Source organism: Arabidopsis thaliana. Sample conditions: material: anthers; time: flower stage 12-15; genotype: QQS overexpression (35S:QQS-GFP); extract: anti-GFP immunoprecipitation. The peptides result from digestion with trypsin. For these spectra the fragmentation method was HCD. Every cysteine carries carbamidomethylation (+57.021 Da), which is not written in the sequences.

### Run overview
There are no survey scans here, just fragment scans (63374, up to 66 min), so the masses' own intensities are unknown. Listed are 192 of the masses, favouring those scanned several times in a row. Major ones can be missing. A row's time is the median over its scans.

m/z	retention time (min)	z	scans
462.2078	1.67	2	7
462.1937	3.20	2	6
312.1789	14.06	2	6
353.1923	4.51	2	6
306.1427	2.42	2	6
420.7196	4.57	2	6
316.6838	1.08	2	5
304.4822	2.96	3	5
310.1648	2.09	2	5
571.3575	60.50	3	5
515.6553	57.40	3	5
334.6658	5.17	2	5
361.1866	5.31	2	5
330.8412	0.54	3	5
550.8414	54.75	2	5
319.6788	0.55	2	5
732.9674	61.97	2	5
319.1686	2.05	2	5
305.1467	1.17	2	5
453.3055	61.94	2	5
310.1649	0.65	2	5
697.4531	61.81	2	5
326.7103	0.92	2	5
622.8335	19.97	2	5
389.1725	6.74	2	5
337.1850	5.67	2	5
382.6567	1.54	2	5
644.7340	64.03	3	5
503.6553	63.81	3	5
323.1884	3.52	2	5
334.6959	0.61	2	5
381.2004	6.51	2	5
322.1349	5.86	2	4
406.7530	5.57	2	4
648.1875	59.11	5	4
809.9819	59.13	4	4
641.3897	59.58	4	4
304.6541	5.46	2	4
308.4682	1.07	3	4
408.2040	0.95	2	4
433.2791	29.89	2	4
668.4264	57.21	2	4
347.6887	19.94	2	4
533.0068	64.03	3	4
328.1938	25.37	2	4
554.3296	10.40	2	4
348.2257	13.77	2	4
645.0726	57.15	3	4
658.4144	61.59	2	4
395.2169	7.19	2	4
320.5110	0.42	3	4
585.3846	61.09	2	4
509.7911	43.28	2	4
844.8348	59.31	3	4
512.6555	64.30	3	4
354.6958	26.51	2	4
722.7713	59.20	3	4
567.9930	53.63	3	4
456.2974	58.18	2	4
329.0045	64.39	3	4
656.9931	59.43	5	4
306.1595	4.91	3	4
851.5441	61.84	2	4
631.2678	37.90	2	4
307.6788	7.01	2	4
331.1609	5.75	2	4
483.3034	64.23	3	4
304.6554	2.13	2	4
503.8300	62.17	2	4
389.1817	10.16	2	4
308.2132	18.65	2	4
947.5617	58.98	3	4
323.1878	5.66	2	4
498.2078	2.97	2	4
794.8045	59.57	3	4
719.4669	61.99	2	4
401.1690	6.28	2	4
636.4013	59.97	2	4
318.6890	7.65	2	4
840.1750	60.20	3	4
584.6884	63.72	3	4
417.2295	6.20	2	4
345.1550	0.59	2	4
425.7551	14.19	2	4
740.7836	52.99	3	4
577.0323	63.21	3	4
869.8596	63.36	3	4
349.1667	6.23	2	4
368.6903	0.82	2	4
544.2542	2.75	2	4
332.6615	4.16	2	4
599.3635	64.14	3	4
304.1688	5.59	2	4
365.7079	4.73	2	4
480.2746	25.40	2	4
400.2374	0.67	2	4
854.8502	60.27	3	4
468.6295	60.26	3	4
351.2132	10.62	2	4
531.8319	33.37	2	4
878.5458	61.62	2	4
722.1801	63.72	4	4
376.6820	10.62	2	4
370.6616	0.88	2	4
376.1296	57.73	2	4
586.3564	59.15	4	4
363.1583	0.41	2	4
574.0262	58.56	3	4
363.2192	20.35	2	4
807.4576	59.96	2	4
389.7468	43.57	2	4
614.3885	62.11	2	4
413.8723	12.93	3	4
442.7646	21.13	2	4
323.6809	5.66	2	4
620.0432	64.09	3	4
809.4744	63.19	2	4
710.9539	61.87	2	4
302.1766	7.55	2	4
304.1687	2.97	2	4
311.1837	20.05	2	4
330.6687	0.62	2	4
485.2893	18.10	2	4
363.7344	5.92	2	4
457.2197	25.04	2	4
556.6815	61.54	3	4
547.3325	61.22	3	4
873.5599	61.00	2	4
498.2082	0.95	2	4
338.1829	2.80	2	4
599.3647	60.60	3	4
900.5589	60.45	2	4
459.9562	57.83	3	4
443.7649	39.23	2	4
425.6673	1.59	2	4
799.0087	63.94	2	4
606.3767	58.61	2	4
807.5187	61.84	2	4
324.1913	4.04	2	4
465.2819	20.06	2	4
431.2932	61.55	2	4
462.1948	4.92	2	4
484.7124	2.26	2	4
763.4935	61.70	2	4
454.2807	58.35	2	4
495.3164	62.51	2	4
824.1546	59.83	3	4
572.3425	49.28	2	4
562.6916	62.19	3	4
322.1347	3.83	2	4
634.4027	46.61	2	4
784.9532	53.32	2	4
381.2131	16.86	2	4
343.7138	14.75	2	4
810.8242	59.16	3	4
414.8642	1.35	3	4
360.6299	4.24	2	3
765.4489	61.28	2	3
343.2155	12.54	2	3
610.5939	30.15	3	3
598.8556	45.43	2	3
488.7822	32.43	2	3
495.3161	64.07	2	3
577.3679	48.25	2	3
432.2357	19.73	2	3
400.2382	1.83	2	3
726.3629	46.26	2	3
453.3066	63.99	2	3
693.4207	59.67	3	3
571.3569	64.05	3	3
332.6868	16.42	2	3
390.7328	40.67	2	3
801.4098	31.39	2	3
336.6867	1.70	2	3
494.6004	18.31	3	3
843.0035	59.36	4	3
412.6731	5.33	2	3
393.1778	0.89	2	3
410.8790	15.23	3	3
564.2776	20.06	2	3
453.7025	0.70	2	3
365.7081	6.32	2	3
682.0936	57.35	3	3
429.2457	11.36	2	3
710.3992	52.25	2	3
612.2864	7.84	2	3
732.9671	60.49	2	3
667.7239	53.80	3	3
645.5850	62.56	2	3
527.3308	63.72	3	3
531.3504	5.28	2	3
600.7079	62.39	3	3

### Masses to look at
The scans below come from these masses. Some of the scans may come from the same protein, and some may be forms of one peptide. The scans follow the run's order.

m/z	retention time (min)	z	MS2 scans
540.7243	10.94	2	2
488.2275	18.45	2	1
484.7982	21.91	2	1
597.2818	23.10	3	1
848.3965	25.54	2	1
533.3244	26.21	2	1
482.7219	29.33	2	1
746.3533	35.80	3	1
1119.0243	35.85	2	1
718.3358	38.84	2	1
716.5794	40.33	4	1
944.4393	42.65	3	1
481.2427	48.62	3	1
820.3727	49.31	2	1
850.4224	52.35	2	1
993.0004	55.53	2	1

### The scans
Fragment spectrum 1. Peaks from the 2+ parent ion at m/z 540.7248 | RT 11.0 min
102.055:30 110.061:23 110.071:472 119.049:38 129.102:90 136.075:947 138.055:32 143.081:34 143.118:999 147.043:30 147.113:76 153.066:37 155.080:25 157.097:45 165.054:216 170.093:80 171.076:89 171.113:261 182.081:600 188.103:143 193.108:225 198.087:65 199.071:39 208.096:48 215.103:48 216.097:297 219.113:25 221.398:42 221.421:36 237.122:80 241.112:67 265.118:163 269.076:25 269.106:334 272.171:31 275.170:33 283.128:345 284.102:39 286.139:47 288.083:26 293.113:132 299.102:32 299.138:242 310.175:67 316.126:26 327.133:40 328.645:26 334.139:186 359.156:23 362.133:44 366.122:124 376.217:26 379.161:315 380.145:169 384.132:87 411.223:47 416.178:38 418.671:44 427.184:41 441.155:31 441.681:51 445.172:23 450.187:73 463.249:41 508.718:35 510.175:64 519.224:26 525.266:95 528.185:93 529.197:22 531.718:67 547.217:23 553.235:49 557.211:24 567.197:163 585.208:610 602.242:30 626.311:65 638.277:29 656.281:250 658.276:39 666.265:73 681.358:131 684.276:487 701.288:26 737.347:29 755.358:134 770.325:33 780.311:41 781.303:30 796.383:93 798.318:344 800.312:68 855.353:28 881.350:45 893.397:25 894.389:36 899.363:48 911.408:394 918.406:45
ID: HMDGSGVNTY
Probability: 0.99
From: Catalase-2 (CAT2, P25819)
Ion assignments: 182.081 = y1, 283.128 = y2, 269.106 = b2, 384.132 = b3, 441.155 = b4, 528.185 = b5, 585.208 = b6, 684.276 = b7, 798.318 = b8, 899.363 = b9, 450.187 = b9^2, 265.118 = y2-H2O, 379.161 = y3-H2O, 380.145 = y3-NH3, 366.122 = b3-H2O, 510.175 = b5-H2O, 567.197 = b6-H2O, 284.102 = b6-H2O^2, 666.265 = b7-H2O, 780.311 = b8-H2O, 881.350 = b9-H2O, 241.112 = a2, 557.211 = a6, 656.281 = a7, 770.325 = a8, 531.718 = precursor-H2O^2, 129.102 = int. GV-CO, 157.097 = int. GV, 188.103 = int. NT-CO, 198.087 = int. NT-H2O, 216.097 = int. NT, 110.071 = imm H, 136.075 = imm Y

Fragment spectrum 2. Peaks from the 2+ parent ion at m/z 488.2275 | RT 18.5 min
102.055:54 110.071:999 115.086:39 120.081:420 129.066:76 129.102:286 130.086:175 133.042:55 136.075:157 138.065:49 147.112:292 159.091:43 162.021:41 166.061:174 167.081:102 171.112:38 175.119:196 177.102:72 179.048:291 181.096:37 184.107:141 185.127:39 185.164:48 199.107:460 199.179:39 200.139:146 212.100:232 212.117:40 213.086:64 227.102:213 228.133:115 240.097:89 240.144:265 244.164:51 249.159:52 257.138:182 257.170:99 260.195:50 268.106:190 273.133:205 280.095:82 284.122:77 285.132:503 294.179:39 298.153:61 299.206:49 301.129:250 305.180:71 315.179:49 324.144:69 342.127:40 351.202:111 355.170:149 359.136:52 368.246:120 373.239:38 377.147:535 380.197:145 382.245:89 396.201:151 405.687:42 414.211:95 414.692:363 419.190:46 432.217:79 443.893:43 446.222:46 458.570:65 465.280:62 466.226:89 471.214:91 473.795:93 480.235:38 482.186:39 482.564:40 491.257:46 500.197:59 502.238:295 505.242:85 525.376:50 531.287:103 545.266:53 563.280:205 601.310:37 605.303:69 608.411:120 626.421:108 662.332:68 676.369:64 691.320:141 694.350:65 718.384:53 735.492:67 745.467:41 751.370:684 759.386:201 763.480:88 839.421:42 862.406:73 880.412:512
ID: FHWKPTC
Probability: 0.99
From: Catalase-2 (CAT2, P25819) (or a close relative)
Ion assignments: 179.048 = y1, 280.095 = y2, 377.147 = y3, 505.242 = y4, 691.320 = y5, 414.692 = y6^2, 285.132 = b2, 471.214 = b3, 359.136 = y3-H2O, 405.687 = y6-H2O^2, 257.138 = a2, 110.071 = imm H, 120.081 = imm F, 133.042 = imm C(cam), 159.091 = imm W

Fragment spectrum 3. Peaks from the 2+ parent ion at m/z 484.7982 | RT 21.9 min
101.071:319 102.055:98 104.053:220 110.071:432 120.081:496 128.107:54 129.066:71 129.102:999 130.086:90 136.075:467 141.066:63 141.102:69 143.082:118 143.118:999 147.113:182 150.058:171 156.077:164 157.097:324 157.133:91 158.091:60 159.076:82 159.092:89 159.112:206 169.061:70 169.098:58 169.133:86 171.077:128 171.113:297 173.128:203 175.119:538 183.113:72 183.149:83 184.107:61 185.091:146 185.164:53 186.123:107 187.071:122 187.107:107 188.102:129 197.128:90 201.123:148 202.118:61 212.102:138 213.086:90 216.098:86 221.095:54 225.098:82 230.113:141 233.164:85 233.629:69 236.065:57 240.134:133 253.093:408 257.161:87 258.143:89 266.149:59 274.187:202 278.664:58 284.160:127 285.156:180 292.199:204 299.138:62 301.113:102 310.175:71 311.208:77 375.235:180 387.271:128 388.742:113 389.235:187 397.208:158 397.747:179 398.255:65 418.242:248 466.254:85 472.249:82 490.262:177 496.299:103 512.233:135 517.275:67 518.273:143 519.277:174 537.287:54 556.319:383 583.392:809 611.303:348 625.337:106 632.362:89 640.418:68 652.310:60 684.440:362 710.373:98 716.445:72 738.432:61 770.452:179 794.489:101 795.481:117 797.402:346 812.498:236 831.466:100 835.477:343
ID: GVQTPVIVR
Probability: 0.99
From: Catalase-2 (CAT2, P25819) (or a close relative)
Ion assignments: 175.119 = y1, 274.187 = y2, 387.271 = y3, 583.392 = y5, 292.199 = y5^2, 684.440 = y6, 812.498 = y7, 157.097 = b2, 285.156 = b3, 158.091 = y1-NH3, 397.747 = y7-H2O^2, 129.102 = a2, 257.161 = a3, 101.071 = imm Q

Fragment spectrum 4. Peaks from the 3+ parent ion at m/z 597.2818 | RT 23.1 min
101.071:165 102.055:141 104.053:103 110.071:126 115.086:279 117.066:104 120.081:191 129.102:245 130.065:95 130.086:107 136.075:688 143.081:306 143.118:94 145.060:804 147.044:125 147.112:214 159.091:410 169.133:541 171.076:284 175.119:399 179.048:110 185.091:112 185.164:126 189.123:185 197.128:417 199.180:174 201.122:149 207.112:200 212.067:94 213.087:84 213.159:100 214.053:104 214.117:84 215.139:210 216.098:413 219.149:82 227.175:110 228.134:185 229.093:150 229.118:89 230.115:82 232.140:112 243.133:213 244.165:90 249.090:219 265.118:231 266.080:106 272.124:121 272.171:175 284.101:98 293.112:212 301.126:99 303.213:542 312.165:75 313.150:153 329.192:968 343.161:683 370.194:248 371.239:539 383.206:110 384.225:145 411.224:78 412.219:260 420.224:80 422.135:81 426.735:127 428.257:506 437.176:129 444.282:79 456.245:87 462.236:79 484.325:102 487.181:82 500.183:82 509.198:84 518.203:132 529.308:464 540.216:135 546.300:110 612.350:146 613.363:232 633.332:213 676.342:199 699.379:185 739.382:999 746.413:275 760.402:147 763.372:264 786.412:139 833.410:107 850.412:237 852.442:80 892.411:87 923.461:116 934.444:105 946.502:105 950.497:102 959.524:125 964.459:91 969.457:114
ID: SGAPVWNNNSSM[Oxidation]TVGPR
Probability: 0.99
From: Catalase-2 (CAT2, P25819)
Ion assignments: 175.119 = y1, 272.171 = y2, 329.192 = y3, 428.257 = y4, 529.308 = y5, 676.342 = y6, 763.372 = y7, 850.412 = y8, 964.459 = y9, 145.060 = b2, 216.098 = b3, 313.150 = b4, 412.219 = b5, 312.165 = y3-NH3, 612.350 = y6-CH4SO, 699.379 = y7-CH4SO, 786.412 = y8-CH4SO, 117.066 = a2, 384.225 = a5, 383.206 = int. PVW, 104.053 = imm M, 159.091 = imm W

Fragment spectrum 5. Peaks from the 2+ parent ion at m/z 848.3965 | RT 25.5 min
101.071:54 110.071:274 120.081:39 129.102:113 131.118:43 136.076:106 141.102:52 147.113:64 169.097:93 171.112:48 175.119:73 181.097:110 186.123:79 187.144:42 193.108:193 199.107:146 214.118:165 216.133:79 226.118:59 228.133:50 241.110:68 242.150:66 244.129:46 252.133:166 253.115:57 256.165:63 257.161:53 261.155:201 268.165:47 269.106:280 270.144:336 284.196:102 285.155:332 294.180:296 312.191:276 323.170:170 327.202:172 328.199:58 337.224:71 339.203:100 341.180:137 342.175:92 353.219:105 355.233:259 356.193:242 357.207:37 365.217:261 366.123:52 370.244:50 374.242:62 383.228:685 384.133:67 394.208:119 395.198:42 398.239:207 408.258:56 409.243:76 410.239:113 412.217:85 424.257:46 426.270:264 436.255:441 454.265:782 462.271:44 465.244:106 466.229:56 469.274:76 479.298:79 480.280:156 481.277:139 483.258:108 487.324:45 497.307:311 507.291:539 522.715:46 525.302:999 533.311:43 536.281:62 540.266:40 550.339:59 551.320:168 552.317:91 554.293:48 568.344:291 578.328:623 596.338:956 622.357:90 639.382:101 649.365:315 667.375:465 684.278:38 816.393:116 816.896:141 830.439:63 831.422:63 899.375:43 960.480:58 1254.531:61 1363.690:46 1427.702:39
Compared with scan 1, the neutral mass is about 615.34 Da heavier. Shared peaks include scan 1's b2, b3, b7 and b9.
ID: HMDGSGVNTYM[Oxidation]LINK
Probability: 0.90
From: Catalase-2 (CAT2, P25819)
Ion assignments: 147.113 = y1, 261.155 = y2, 374.242 = y3, 487.324 = y4, 1427.702 = y13, 269.106 = b2, 384.133 = b3, 684.278 = b7, 899.375 = b9, 129.102 = y1-H2O, 244.129 = y2-NH3, 357.207 = y3-NH3, 1363.690 = y13-CH4SO, 366.123 = b3-H2O, 522.715 = b10-H2O^2, 241.110 = a2, 816.393 = precursor-CH4SO^2, 110.071 = imm H, 136.076 = imm Y, 816.896 = precursor-CH4SO^2 13C

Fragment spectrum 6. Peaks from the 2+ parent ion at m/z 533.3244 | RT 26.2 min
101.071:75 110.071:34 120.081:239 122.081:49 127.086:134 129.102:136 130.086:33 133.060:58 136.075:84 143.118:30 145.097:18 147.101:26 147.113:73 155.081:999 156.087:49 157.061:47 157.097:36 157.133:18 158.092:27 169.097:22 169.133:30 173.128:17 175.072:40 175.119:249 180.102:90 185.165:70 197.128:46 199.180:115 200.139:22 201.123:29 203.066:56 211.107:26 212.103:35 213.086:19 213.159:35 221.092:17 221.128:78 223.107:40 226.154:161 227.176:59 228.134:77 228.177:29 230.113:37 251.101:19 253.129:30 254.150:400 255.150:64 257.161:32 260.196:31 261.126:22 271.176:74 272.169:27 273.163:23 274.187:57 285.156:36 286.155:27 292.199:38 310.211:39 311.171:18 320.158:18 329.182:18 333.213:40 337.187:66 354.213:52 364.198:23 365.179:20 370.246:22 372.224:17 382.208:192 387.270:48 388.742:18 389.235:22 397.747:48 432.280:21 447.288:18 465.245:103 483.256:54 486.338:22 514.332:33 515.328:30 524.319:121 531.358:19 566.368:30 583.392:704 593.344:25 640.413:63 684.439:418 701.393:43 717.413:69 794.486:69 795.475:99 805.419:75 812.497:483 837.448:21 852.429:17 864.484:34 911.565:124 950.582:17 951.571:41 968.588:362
Relative to scan 3, the neutral mass is about 97.05 Da heavier. Shared peaks include that scan's y1, y2, y3, y5, y5^2, y6 and y7. Moved by the same mass: scan 3's b2 to 254.150 (b3 here), b3 to 382.208 (b4 here).
ID: PGVQTPVIVR
Probability: 0.99
From: Catalase-2 (CAT2, P25819) (or a close relative)
Ion assignments: 175.119 = y1, 274.187 = y2, 387.270 = y3, 486.338 = y4, 583.392 = y5, 292.199 = y5^2, 684.439 = y6, 812.497 = y7, 911.565 = y8, 968.588 = y9, 155.081 = b2, 254.150 = b3, 382.208 = b4, 483.256 = b5, 158.092 = y1-NH3, 257.161 = y2-NH3, 370.246 = y3-NH3, 566.368 = y5-NH3, 794.486 = y7-H2O, 795.475 = y7-NH3, 397.747 = y7-H2O^2, 950.582 = y9-H2O, 364.198 = b4-H2O, 365.179 = b4-NH3, 465.245 = b5-H2O, 127.086 = a2, 226.154 = a3, 354.213 = a4, 524.319 = precursor-H2O^2, 129.102 = int. GV-CO, 157.097 = int. GV, 169.133 = int. PV-CO, 185.165 = int. VI-CO, 197.128 = int. PV, 200.139 = int. VQ-CO, 212.103 = int. QT-H2O, 213.159 = int. VI, 228.134 = int. VQ, 230.113 = int. QT, 285.156 = int. GVQ, 310.211 = int. PVI, 311.171 = int. VQT-H2O, 329.182 = int. VQT, 101.071 = imm Q

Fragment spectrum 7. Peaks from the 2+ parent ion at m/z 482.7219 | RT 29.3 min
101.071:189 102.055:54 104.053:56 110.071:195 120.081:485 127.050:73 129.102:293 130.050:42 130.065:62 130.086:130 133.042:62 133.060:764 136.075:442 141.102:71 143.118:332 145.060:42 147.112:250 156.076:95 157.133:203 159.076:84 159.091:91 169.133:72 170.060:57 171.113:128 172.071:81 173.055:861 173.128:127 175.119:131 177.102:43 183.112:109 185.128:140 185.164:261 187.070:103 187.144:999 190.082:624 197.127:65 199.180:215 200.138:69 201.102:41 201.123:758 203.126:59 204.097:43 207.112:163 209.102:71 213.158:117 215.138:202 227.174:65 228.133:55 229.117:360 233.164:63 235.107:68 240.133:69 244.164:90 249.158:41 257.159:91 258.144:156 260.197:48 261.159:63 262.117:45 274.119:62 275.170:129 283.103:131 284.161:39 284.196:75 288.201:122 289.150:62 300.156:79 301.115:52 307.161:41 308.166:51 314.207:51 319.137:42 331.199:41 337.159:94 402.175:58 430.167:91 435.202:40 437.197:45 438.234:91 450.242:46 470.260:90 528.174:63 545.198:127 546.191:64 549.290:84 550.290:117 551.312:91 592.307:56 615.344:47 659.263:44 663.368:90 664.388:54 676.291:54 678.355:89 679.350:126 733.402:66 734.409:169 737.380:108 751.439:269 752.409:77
ID: EGNFDLVGN
Probability: 0.98
From: Catalase-2 (CAT2, P25819) (or a close relative)
Ion assignments: 133.060 = y1, 190.082 = y2, 289.150 = y3, 187.070 = b2, 301.115 = b3, 676.291 = b6, 172.071 = y2-H2O, 173.055 = y2-NH3, 283.103 = b3-H2O, 430.167 = b4-H2O, 545.198 = b5-H2O, 659.263 = b6-NH3, 102.055 = a1, 159.076 = a2, 319.137 = int. GNF, 120.081 = imm F

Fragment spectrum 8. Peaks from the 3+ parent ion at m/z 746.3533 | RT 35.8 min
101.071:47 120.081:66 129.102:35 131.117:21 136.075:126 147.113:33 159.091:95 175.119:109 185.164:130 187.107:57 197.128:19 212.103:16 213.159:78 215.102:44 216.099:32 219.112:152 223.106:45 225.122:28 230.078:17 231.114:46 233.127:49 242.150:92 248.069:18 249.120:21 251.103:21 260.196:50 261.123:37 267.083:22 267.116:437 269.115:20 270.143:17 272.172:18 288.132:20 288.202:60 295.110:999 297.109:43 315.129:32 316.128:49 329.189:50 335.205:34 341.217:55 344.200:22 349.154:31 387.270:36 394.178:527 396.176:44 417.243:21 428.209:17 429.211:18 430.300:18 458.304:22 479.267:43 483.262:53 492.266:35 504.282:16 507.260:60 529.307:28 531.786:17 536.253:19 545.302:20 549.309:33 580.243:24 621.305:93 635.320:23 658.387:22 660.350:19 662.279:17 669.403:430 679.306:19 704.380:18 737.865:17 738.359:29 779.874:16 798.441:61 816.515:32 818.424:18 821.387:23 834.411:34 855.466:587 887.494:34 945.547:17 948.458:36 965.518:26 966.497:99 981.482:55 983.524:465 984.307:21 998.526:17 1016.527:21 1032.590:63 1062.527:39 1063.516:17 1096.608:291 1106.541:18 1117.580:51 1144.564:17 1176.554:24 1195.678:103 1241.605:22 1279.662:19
Relative to scan 4, this peptide measures about 447.21 Da heavier. Recurring here: scan 4's y1, y2, y3 and y5.
ID: FTTNSGAPVWNNNSSMTVGPR
Probability: 0.75
From: Catalase-2 (CAT2, P25819), if the peptide is right
Ion assignments: 175.119 = y1, 272.172 = y2, 329.189 = y3, 529.307 = y5, 660.350 = y6, 834.411 = y8, 948.458 = y9, 1176.554 = y11, 779.874 = y14^2, 249.120 = b2, 679.306 = b7, 231.114 = b2-H2O, 662.279 = b7-NH3, 120.081 = imm F, 159.091 = imm W

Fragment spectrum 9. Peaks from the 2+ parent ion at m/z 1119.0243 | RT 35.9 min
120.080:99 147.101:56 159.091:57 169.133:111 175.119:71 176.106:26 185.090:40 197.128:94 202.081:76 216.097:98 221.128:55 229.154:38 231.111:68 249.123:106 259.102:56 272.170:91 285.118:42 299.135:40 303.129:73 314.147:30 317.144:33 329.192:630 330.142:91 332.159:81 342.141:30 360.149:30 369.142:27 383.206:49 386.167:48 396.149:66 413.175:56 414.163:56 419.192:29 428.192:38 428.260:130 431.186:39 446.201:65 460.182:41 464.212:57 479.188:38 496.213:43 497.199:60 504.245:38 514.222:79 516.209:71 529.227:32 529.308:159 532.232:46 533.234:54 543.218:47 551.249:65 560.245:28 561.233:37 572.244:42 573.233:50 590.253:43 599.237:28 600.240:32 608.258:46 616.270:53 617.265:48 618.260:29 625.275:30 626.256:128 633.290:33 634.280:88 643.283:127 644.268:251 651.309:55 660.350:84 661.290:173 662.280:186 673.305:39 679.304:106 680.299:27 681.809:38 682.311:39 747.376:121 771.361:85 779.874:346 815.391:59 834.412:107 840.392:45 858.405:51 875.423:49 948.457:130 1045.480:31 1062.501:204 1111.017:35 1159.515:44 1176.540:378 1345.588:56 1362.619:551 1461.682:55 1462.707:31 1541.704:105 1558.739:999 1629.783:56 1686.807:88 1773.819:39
Against scan 4, this peptide measures about 447.21 Da heavier. Recurring here: scan 4's y1, y2, y3, y4 and y5.
ID: FTTNSGAPVWNNNSSMTVGPR
Probability: 0.99
From: Catalase-2 (CAT2, P25819)
Ion assignments: 175.119 = y1, 272.170 = y2, 329.192 = y3, 428.260 = y4, 529.308 = y5, 660.350 = y6, 747.376 = y7, 834.412 = y8, 948.457 = y9, 1062.501 = y10, 1176.540 = y11, 1362.619 = y12, 681.809 = y12^2, 1461.682 = y13, 1558.739 = y14, 779.874 = y14^2, 1629.783 = y15, 815.391 = y15^2, 1686.807 = y16, 1773.819 = y17, 1045.480 = y20^2, 249.123 = b2, 464.212 = b4, 551.249 = b5, 608.258 = b6, 679.304 = b7, 875.423 = b9, 1159.515 = y11-NH3, 1345.588 = y12-NH3, 673.305 = y12-NH3^2, 1541.704 = y14-NH3, 771.361 = y14-NH3^2, 231.111 = b2-H2O, 332.159 = b3-H2O, 446.201 = b4-H2O, 533.234 = b5-H2O, 590.253 = b6-H2O, 661.290 = b7-H2O, 662.280 = b7-NH3, 858.405 = b9-NH3, 221.128 = a2, 651.309 = a7, 169.133 = int. PV-CO, 197.128 = int. PV, 202.081 = int. NS, 216.097 = int. TN, 259.102 = int. NSG, 285.118 = int. TNS-H2O, 299.135 = int. TTN-H2O, 303.129 = int. TNS, 317.144 = int. TTN, 330.142 = int. NSGA, 360.149 = int. TNSG, 383.206 = int. PVW, 419.192 = int. SMTV, 120.080 = imm F, 159.091 = imm W, 682.311 = y12^2 13C

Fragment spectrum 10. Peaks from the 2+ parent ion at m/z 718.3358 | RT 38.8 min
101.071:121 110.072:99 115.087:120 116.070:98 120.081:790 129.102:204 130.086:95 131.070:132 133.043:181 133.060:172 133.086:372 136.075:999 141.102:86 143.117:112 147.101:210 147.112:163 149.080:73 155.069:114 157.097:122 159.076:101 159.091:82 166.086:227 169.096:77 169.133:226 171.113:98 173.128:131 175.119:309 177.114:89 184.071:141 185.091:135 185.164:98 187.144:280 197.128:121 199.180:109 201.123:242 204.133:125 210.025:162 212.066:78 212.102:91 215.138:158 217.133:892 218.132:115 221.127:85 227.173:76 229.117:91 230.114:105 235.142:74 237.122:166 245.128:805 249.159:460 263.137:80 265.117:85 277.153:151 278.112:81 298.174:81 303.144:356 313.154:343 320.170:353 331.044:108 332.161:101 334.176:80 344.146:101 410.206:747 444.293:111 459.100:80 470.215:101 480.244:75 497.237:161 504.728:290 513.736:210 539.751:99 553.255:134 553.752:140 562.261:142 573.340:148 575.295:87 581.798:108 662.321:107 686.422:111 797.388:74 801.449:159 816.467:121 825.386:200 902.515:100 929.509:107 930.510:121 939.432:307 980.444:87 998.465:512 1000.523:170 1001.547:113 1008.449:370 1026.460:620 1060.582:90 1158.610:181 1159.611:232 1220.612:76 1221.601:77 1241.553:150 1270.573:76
ID: YRPASSYNSPFF
Probability: 0.99
From: Catalase-2 (CAT2, P25819)
Ion assignments: 166.086 = y1, 313.154 = y2, 410.206 = y3, 497.237 = y4, 320.170 = b2, 575.295 = b5, 662.321 = b6, 825.386 = b7, 939.432 = b8, 470.215 = b8^2, 1026.460 = b9, 513.736 = b9^2, 562.261 = b10^2, 1270.573 = b11, 303.144 = b2-NH3, 1008.449 = b9-H2O, 504.728 = b9-H2O^2, 553.255 = b10-H2O^2, 553.752 = b10-NH3^2, 797.388 = a7, 998.465 = a9, 332.161 = int. SPF, 120.081 = imm F, 136.075 = imm Y

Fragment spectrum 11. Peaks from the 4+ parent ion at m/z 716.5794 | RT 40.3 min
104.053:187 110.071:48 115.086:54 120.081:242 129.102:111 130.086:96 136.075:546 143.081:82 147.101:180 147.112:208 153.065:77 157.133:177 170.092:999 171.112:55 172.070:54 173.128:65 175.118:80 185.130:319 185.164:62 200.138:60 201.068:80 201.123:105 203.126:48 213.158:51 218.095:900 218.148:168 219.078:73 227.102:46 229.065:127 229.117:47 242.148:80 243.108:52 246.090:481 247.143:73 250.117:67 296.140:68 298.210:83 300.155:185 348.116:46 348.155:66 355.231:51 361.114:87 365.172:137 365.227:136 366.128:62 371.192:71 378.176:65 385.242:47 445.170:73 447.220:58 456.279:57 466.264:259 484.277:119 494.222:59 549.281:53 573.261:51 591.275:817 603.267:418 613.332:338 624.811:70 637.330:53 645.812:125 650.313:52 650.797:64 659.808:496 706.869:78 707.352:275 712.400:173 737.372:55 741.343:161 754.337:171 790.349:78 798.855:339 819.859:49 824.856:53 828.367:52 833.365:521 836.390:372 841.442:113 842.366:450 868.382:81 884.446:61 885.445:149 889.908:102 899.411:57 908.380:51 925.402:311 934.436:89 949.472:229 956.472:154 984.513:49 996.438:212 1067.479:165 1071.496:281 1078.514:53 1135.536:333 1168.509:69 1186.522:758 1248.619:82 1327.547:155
ID: VGGTNHSHATQDLYDSIAAGNYPEW[Dioxidation]K
Probability: 0.90
From: Catalase-2 (CAT2, P25819)
Ion assignments: 147.112 = y1, 494.222 = y3, 591.275 = y4, 296.140 = y4^2, 754.337 = y5, 868.382 = y6, 925.402 = y7, 996.438 = y8, 1067.479 = y9, 790.349 = b8, 603.267 = b12^2, 659.808 = b13^2, 741.343 = b14^2, 798.855 = b15^2, 842.366 = b16^2, 934.436 = b18^2, 130.086 = y1-NH3, 348.155 = y2-NH3, 573.261 = y4-H2O, 908.380 = y7-NH3, 650.797 = b13-H2O^2, 833.365 = b16-H2O^2, 889.908 = b17-H2O^2, 129.102 = a2, 243.108 = int. AGN, 348.116 = int. YDS-H2O, 366.128 = int. YDS, 445.170 = int. PEW[Dioxidation], 110.071 = imm H, 136.075 = imm Y

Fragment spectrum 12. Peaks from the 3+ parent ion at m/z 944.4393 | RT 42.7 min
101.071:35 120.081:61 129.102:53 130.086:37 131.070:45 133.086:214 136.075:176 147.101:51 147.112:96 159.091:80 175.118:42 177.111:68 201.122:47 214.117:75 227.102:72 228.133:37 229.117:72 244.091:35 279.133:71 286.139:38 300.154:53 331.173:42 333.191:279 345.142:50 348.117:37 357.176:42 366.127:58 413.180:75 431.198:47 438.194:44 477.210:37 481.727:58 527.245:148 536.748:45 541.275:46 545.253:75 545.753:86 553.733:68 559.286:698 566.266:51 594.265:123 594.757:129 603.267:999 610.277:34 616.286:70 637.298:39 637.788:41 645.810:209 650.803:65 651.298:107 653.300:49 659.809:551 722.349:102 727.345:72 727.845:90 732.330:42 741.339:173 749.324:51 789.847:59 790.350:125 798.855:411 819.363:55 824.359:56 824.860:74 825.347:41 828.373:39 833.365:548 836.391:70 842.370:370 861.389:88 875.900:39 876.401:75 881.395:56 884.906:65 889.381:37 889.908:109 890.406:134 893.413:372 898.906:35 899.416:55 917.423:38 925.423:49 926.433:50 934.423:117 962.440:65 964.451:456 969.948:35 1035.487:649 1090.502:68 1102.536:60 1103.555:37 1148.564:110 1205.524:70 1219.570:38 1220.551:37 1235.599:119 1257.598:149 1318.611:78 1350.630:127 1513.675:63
Compared with scan 11, the neutral mass is about 31.99 Da lighter. Recurring here: that scan's b8, b12^2, b13^2, b14^2, b15^2, b16^2, b18^2 and y1. Shifted by that mass: that scan's y4 to 559.286, y5 to 722.349, y6 to 836.391, y7 to 893.413, y8 to 964.451.
ID: VGGTNHSHATQDLYDSIAAGNYPEWK
Probability: 0.99
From: Catalase-2 (CAT2, P25819)
Ion assignments: 147.112 = y1, 333.191 = y2, 559.286 = y4, 722.349 = y5, 836.391 = y6, 893.413 = y7, 964.451 = y8, 1035.487 = y9, 1148.564 = y10, 1235.599 = y11, 1350.630 = y12, 214.117 = b3, 566.266 = b6, 653.300 = b7, 790.350 = b8, 861.389 = b9, 431.198 = b9^2, 962.440 = b10, 481.727 = b10^2, 1090.502 = b11, 545.753 = b11^2, 1205.524 = b12, 603.267 = b12^2, 1318.611 = b13, 659.809 = b13^2, 741.339 = b14^2, 798.855 = b15^2, 842.370 = b16^2, 898.906 = b17^2, 934.423 = b18^2, 969.948 = b19^2, 130.086 = y1-NH3, 541.275 = y4-H2O, 819.363 = y6-NH3, 926.433 = y16-H2O^2, 536.748 = b11-H2O^2, 594.265 = b12-H2O^2, 594.757 = b12-NH3^2, 650.803 = b13-H2O^2, 651.298 = b13-NH3^2, 732.330 = b14-H2O^2, 789.847 = b15-H2O^2, 833.365 = b16-H2O^2, 889.908 = b17-H2O^2, 890.406 = b17-NH3^2, 925.423 = b18-H2O^2, 129.102 = a2, 201.122 = int. SI, 227.102 = int. PE, 229.117 = int. DL, 244.091 = int. QD, 345.142 = int. TQD, 348.117 = int. YDS-H2O, 357.176 = int. QDL, 366.127 = int. YDS, 413.180 = int. PEW, 101.071 = imm Q, 136.075 = imm Y, 159.091 = imm W, 899.416 = b17^2 13C

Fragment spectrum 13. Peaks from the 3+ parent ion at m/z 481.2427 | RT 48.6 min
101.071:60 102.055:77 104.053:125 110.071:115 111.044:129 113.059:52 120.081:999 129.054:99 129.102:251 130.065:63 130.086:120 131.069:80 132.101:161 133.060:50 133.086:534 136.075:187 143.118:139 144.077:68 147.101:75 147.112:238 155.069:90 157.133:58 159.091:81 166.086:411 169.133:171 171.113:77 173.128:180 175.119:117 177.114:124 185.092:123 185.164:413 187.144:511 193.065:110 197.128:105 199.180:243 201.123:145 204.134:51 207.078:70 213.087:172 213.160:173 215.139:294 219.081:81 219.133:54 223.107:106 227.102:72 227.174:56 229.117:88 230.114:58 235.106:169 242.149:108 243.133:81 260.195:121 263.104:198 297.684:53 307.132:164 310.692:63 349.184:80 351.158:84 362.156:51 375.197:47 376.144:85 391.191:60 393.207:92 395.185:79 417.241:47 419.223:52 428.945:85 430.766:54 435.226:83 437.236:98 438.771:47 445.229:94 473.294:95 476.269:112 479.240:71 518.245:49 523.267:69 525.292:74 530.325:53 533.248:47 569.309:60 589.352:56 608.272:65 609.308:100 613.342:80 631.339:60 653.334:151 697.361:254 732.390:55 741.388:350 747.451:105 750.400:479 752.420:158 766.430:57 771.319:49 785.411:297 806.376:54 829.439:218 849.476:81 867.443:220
ID: ILDFFSHHPESL
Probability: 0.55
From: Catalase-2 (CAT2, P25819) (or a close relative), if the peptide is right
Ion assignments: 132.101 = y1, 219.133 = y2, 445.229 = y4, 806.376 = y7, 608.272 = y10^2, 227.174 = b2, 201.123 = y2-H2O, 199.180 = a2, 102.055 = imm E, 110.071 = imm H, 120.081 = imm F

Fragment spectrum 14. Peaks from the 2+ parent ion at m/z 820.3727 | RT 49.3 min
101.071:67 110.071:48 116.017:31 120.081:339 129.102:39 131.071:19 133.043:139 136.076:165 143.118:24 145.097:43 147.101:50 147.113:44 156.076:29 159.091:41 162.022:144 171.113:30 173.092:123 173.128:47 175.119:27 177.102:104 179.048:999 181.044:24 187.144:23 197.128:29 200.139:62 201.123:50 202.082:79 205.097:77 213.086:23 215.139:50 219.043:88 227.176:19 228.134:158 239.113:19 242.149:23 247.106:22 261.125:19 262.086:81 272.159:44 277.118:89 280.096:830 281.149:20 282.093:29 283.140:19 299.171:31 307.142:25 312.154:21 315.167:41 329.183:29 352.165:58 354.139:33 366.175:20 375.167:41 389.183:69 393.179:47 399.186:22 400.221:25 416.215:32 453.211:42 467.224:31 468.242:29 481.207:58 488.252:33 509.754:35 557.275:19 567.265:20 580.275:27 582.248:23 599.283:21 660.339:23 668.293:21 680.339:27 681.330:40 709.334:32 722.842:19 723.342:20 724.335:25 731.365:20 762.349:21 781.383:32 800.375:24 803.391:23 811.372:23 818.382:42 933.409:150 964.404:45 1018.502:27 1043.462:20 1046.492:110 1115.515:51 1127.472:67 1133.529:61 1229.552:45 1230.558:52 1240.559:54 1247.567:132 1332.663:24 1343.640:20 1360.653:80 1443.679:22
ID: GFFEVTHDISNLTC
Probability: 0.99
From: Catalase-2 (CAT2, P25819) (or a close relative)
Ion assignments: 179.048 = y1, 280.096 = y2, 393.179 = y3, 205.097 = b2, 352.165 = b3, 481.207 = b4, 580.275 = b5, 681.330 = b6, 818.382 = b7, 933.409 = b8, 1046.492 = b9, 1133.529 = b10, 567.265 = b10^2, 1247.567 = b11, 1360.653 = b12, 262.086 = y2-H2O, 375.167 = y3-H2O, 800.375 = b7-H2O, 1115.515 = b10-H2O, 1229.552 = b11-H2O, 1443.679 = b13-H2O, 722.842 = b13-NH3^2, 177.102 = a2, 453.211 = a4, 1018.502 = a9, 1332.663 = a12, 811.372 = precursor-H2O^2, 173.128 = int. VT-CO, 187.144 = int. LT-CO, 197.128 = int. LT-H2O, 200.139 = int. NL-CO, 201.123 = int. VT, 202.082 = int. SN, 215.139 = int. LT, 228.134 = int. NL, 239.113 = int. TH, 277.118 = int. FE, 315.167 = int. ISN, 329.183 = int. NLT, 354.139 = int. THD, 366.175 = int. HDI, 416.215 = int. SNLT, 467.224 = int. EVTH, 110.071 = imm H, 120.081 = imm F, 133.043 = imm C(cam), 723.342 = b13-NH3^2 13C, 1230.558 = b11-H2O 13C

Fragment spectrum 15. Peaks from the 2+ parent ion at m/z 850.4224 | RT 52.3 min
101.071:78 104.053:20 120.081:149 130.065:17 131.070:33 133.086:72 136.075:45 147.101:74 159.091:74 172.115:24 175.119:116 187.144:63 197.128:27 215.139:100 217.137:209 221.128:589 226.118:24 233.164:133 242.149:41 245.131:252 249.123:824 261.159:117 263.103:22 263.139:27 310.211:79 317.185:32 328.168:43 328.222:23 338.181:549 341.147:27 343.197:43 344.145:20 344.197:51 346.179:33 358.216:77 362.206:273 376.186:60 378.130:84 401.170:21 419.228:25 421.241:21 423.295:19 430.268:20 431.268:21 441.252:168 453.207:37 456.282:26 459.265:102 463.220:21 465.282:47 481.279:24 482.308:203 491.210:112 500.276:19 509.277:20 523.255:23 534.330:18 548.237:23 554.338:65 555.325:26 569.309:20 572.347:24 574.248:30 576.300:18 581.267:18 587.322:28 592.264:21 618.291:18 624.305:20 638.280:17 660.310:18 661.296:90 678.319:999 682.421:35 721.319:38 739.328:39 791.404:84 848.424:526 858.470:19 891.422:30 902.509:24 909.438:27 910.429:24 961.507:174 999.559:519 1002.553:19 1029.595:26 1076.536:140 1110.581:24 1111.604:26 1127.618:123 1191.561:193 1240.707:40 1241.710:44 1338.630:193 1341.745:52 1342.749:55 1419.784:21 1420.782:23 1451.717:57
ID: TFLFDDIGIPQDYR
Probability: 0.99
From: Catalase-2 (CAT2, P25819)
Ion assignments: 175.119 = y1, 338.181 = y2, 453.207 = y3, 581.267 = y4, 678.319 = y5, 791.404 = y6, 848.424 = y7, 961.507 = y8, 1076.536 = y9, 1191.561 = y10, 1338.630 = y11, 1451.717 = y12, 249.123 = b2, 362.206 = b3, 509.277 = b4, 624.305 = b5, 739.328 = b6, 909.438 = b8, 660.310 = y5-H2O, 661.296 = y5-NH3, 344.197 = b3-H2O, 721.319 = b6-H2O, 891.422 = b8-H2O, 221.128 = a2, 481.279 = a4, 226.118 = int. PQ, 233.164 = int. FL-CO, 261.159 = int. FL, 263.103 = int. FD, 341.147 = int. PQD, 344.145 = int. DDI, 376.186 = int. LFD, 378.130 = int. FDD, 491.210 = int. LFDD, 523.255 = int. FLFD, 101.071 = imm Q, 120.081 = imm F, 136.075 = imm Y

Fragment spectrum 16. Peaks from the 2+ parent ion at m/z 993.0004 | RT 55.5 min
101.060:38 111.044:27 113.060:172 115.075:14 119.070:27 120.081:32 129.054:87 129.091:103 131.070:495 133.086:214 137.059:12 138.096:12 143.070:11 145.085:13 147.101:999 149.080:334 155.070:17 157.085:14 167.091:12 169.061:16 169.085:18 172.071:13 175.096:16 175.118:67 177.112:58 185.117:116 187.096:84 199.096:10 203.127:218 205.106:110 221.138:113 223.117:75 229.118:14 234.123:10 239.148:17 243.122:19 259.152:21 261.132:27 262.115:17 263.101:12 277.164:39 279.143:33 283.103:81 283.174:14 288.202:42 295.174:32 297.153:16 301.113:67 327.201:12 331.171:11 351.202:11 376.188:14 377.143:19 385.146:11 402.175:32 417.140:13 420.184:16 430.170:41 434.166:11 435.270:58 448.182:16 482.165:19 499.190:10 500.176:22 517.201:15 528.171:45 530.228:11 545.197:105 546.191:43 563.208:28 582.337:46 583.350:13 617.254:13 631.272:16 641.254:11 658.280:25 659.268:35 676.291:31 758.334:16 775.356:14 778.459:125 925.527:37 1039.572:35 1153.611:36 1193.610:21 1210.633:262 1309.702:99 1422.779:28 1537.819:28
Compared with scan 7, the neutral mass is about 1020.56 Da heavier. The peaks in common include scan 7's b3 and b6. Moved by the same mass: that scan's y1 to 1153.611 (y9 here), y2 to 1210.633 (y10 here), y3 to 1309.702 (y11 here).
ID: EGNFDLVGNNFPVFFIR
Probability: 0.99
From: Catalase-2 (CAT2, P25819)
Ion assignments: 175.118 = y1, 288.202 = y2, 435.270 = y3, 582.337 = y4, 778.459 = y6, 925.527 = y7, 1039.572 = y8, 1153.611 = y9, 1210.633 = y10, 1309.702 = y11, 1422.779 = y12, 1537.819 = y13, 301.113 = b3, 448.182 = b4, 563.208 = b5, 676.291 = b6, 775.356 = b7, 1193.610 = y10-NH3, 169.061 = b2-H2O, 283.103 = b3-H2O, 430.170 = b4-H2O, 545.197 = b5-H2O, 658.280 = b6-H2O, 659.268 = b6-NH3, 758.334 = b7-NH3, 420.184 = a4, 376.188 = int. FDL, 377.143 = int. NFD, 434.166 = int. GNFD, 120.081 = imm F

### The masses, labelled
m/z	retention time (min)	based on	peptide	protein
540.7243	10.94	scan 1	HMDGSGVNTY	CAT2
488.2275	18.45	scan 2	FHWKPTC	CAT2 (or a close relative)
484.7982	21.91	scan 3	GVQTPVIVR	CAT2 (or a close relative)
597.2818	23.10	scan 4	SGAPVWNNNSSM[Oxidation]TVGPR	CAT2
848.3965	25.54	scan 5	HMDGSGVNTYM[Oxidation]LINK	CAT2
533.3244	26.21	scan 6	PGVQTPVIVR	CAT2 (or a close relative)
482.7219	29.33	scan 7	EGNFDLVGN	CAT2 (or a close relative)
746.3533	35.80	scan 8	FTTNSGAPVWNNNSSMTVGPR (uncertain)	CAT2, if the peptide is right
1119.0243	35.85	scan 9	FTTNSGAPVWNNNSSMTVGPR	CAT2
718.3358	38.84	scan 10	YRPASSYNSPFF	CAT2
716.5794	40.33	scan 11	VGGTNHSHATQDLYDSIAAGNYPEW[Dioxidation]K	CAT2
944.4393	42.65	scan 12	VGGTNHSHATQDLYDSIAAGNYPEWK	CAT2
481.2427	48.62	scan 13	ILDFFSHHPESL (uncertain)	CAT2 (or a close relative), if the peptide is right
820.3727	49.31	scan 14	GFFEVTHDISNLTC	CAT2 (or a close relative)
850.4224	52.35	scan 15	TFLFDDIGIPQDYR	CAT2
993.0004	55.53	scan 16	EGNFDLVGNNFPVFFIR	CAT2

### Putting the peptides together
- Scans 1, 2, 3, 4, 5, 6, 7, 9, 10, 11, 12, 14, 15 and 16: 13 peptides of Catalase-2 (CAT2, P25819). These scans cover residues 6-37, 73-86, 93-102, 130-146, 187-215, 224-230 and 243-268 of its 492 residues. 5 of the peptides could also come from a close relative. Scans 8 and 13 may belong here too.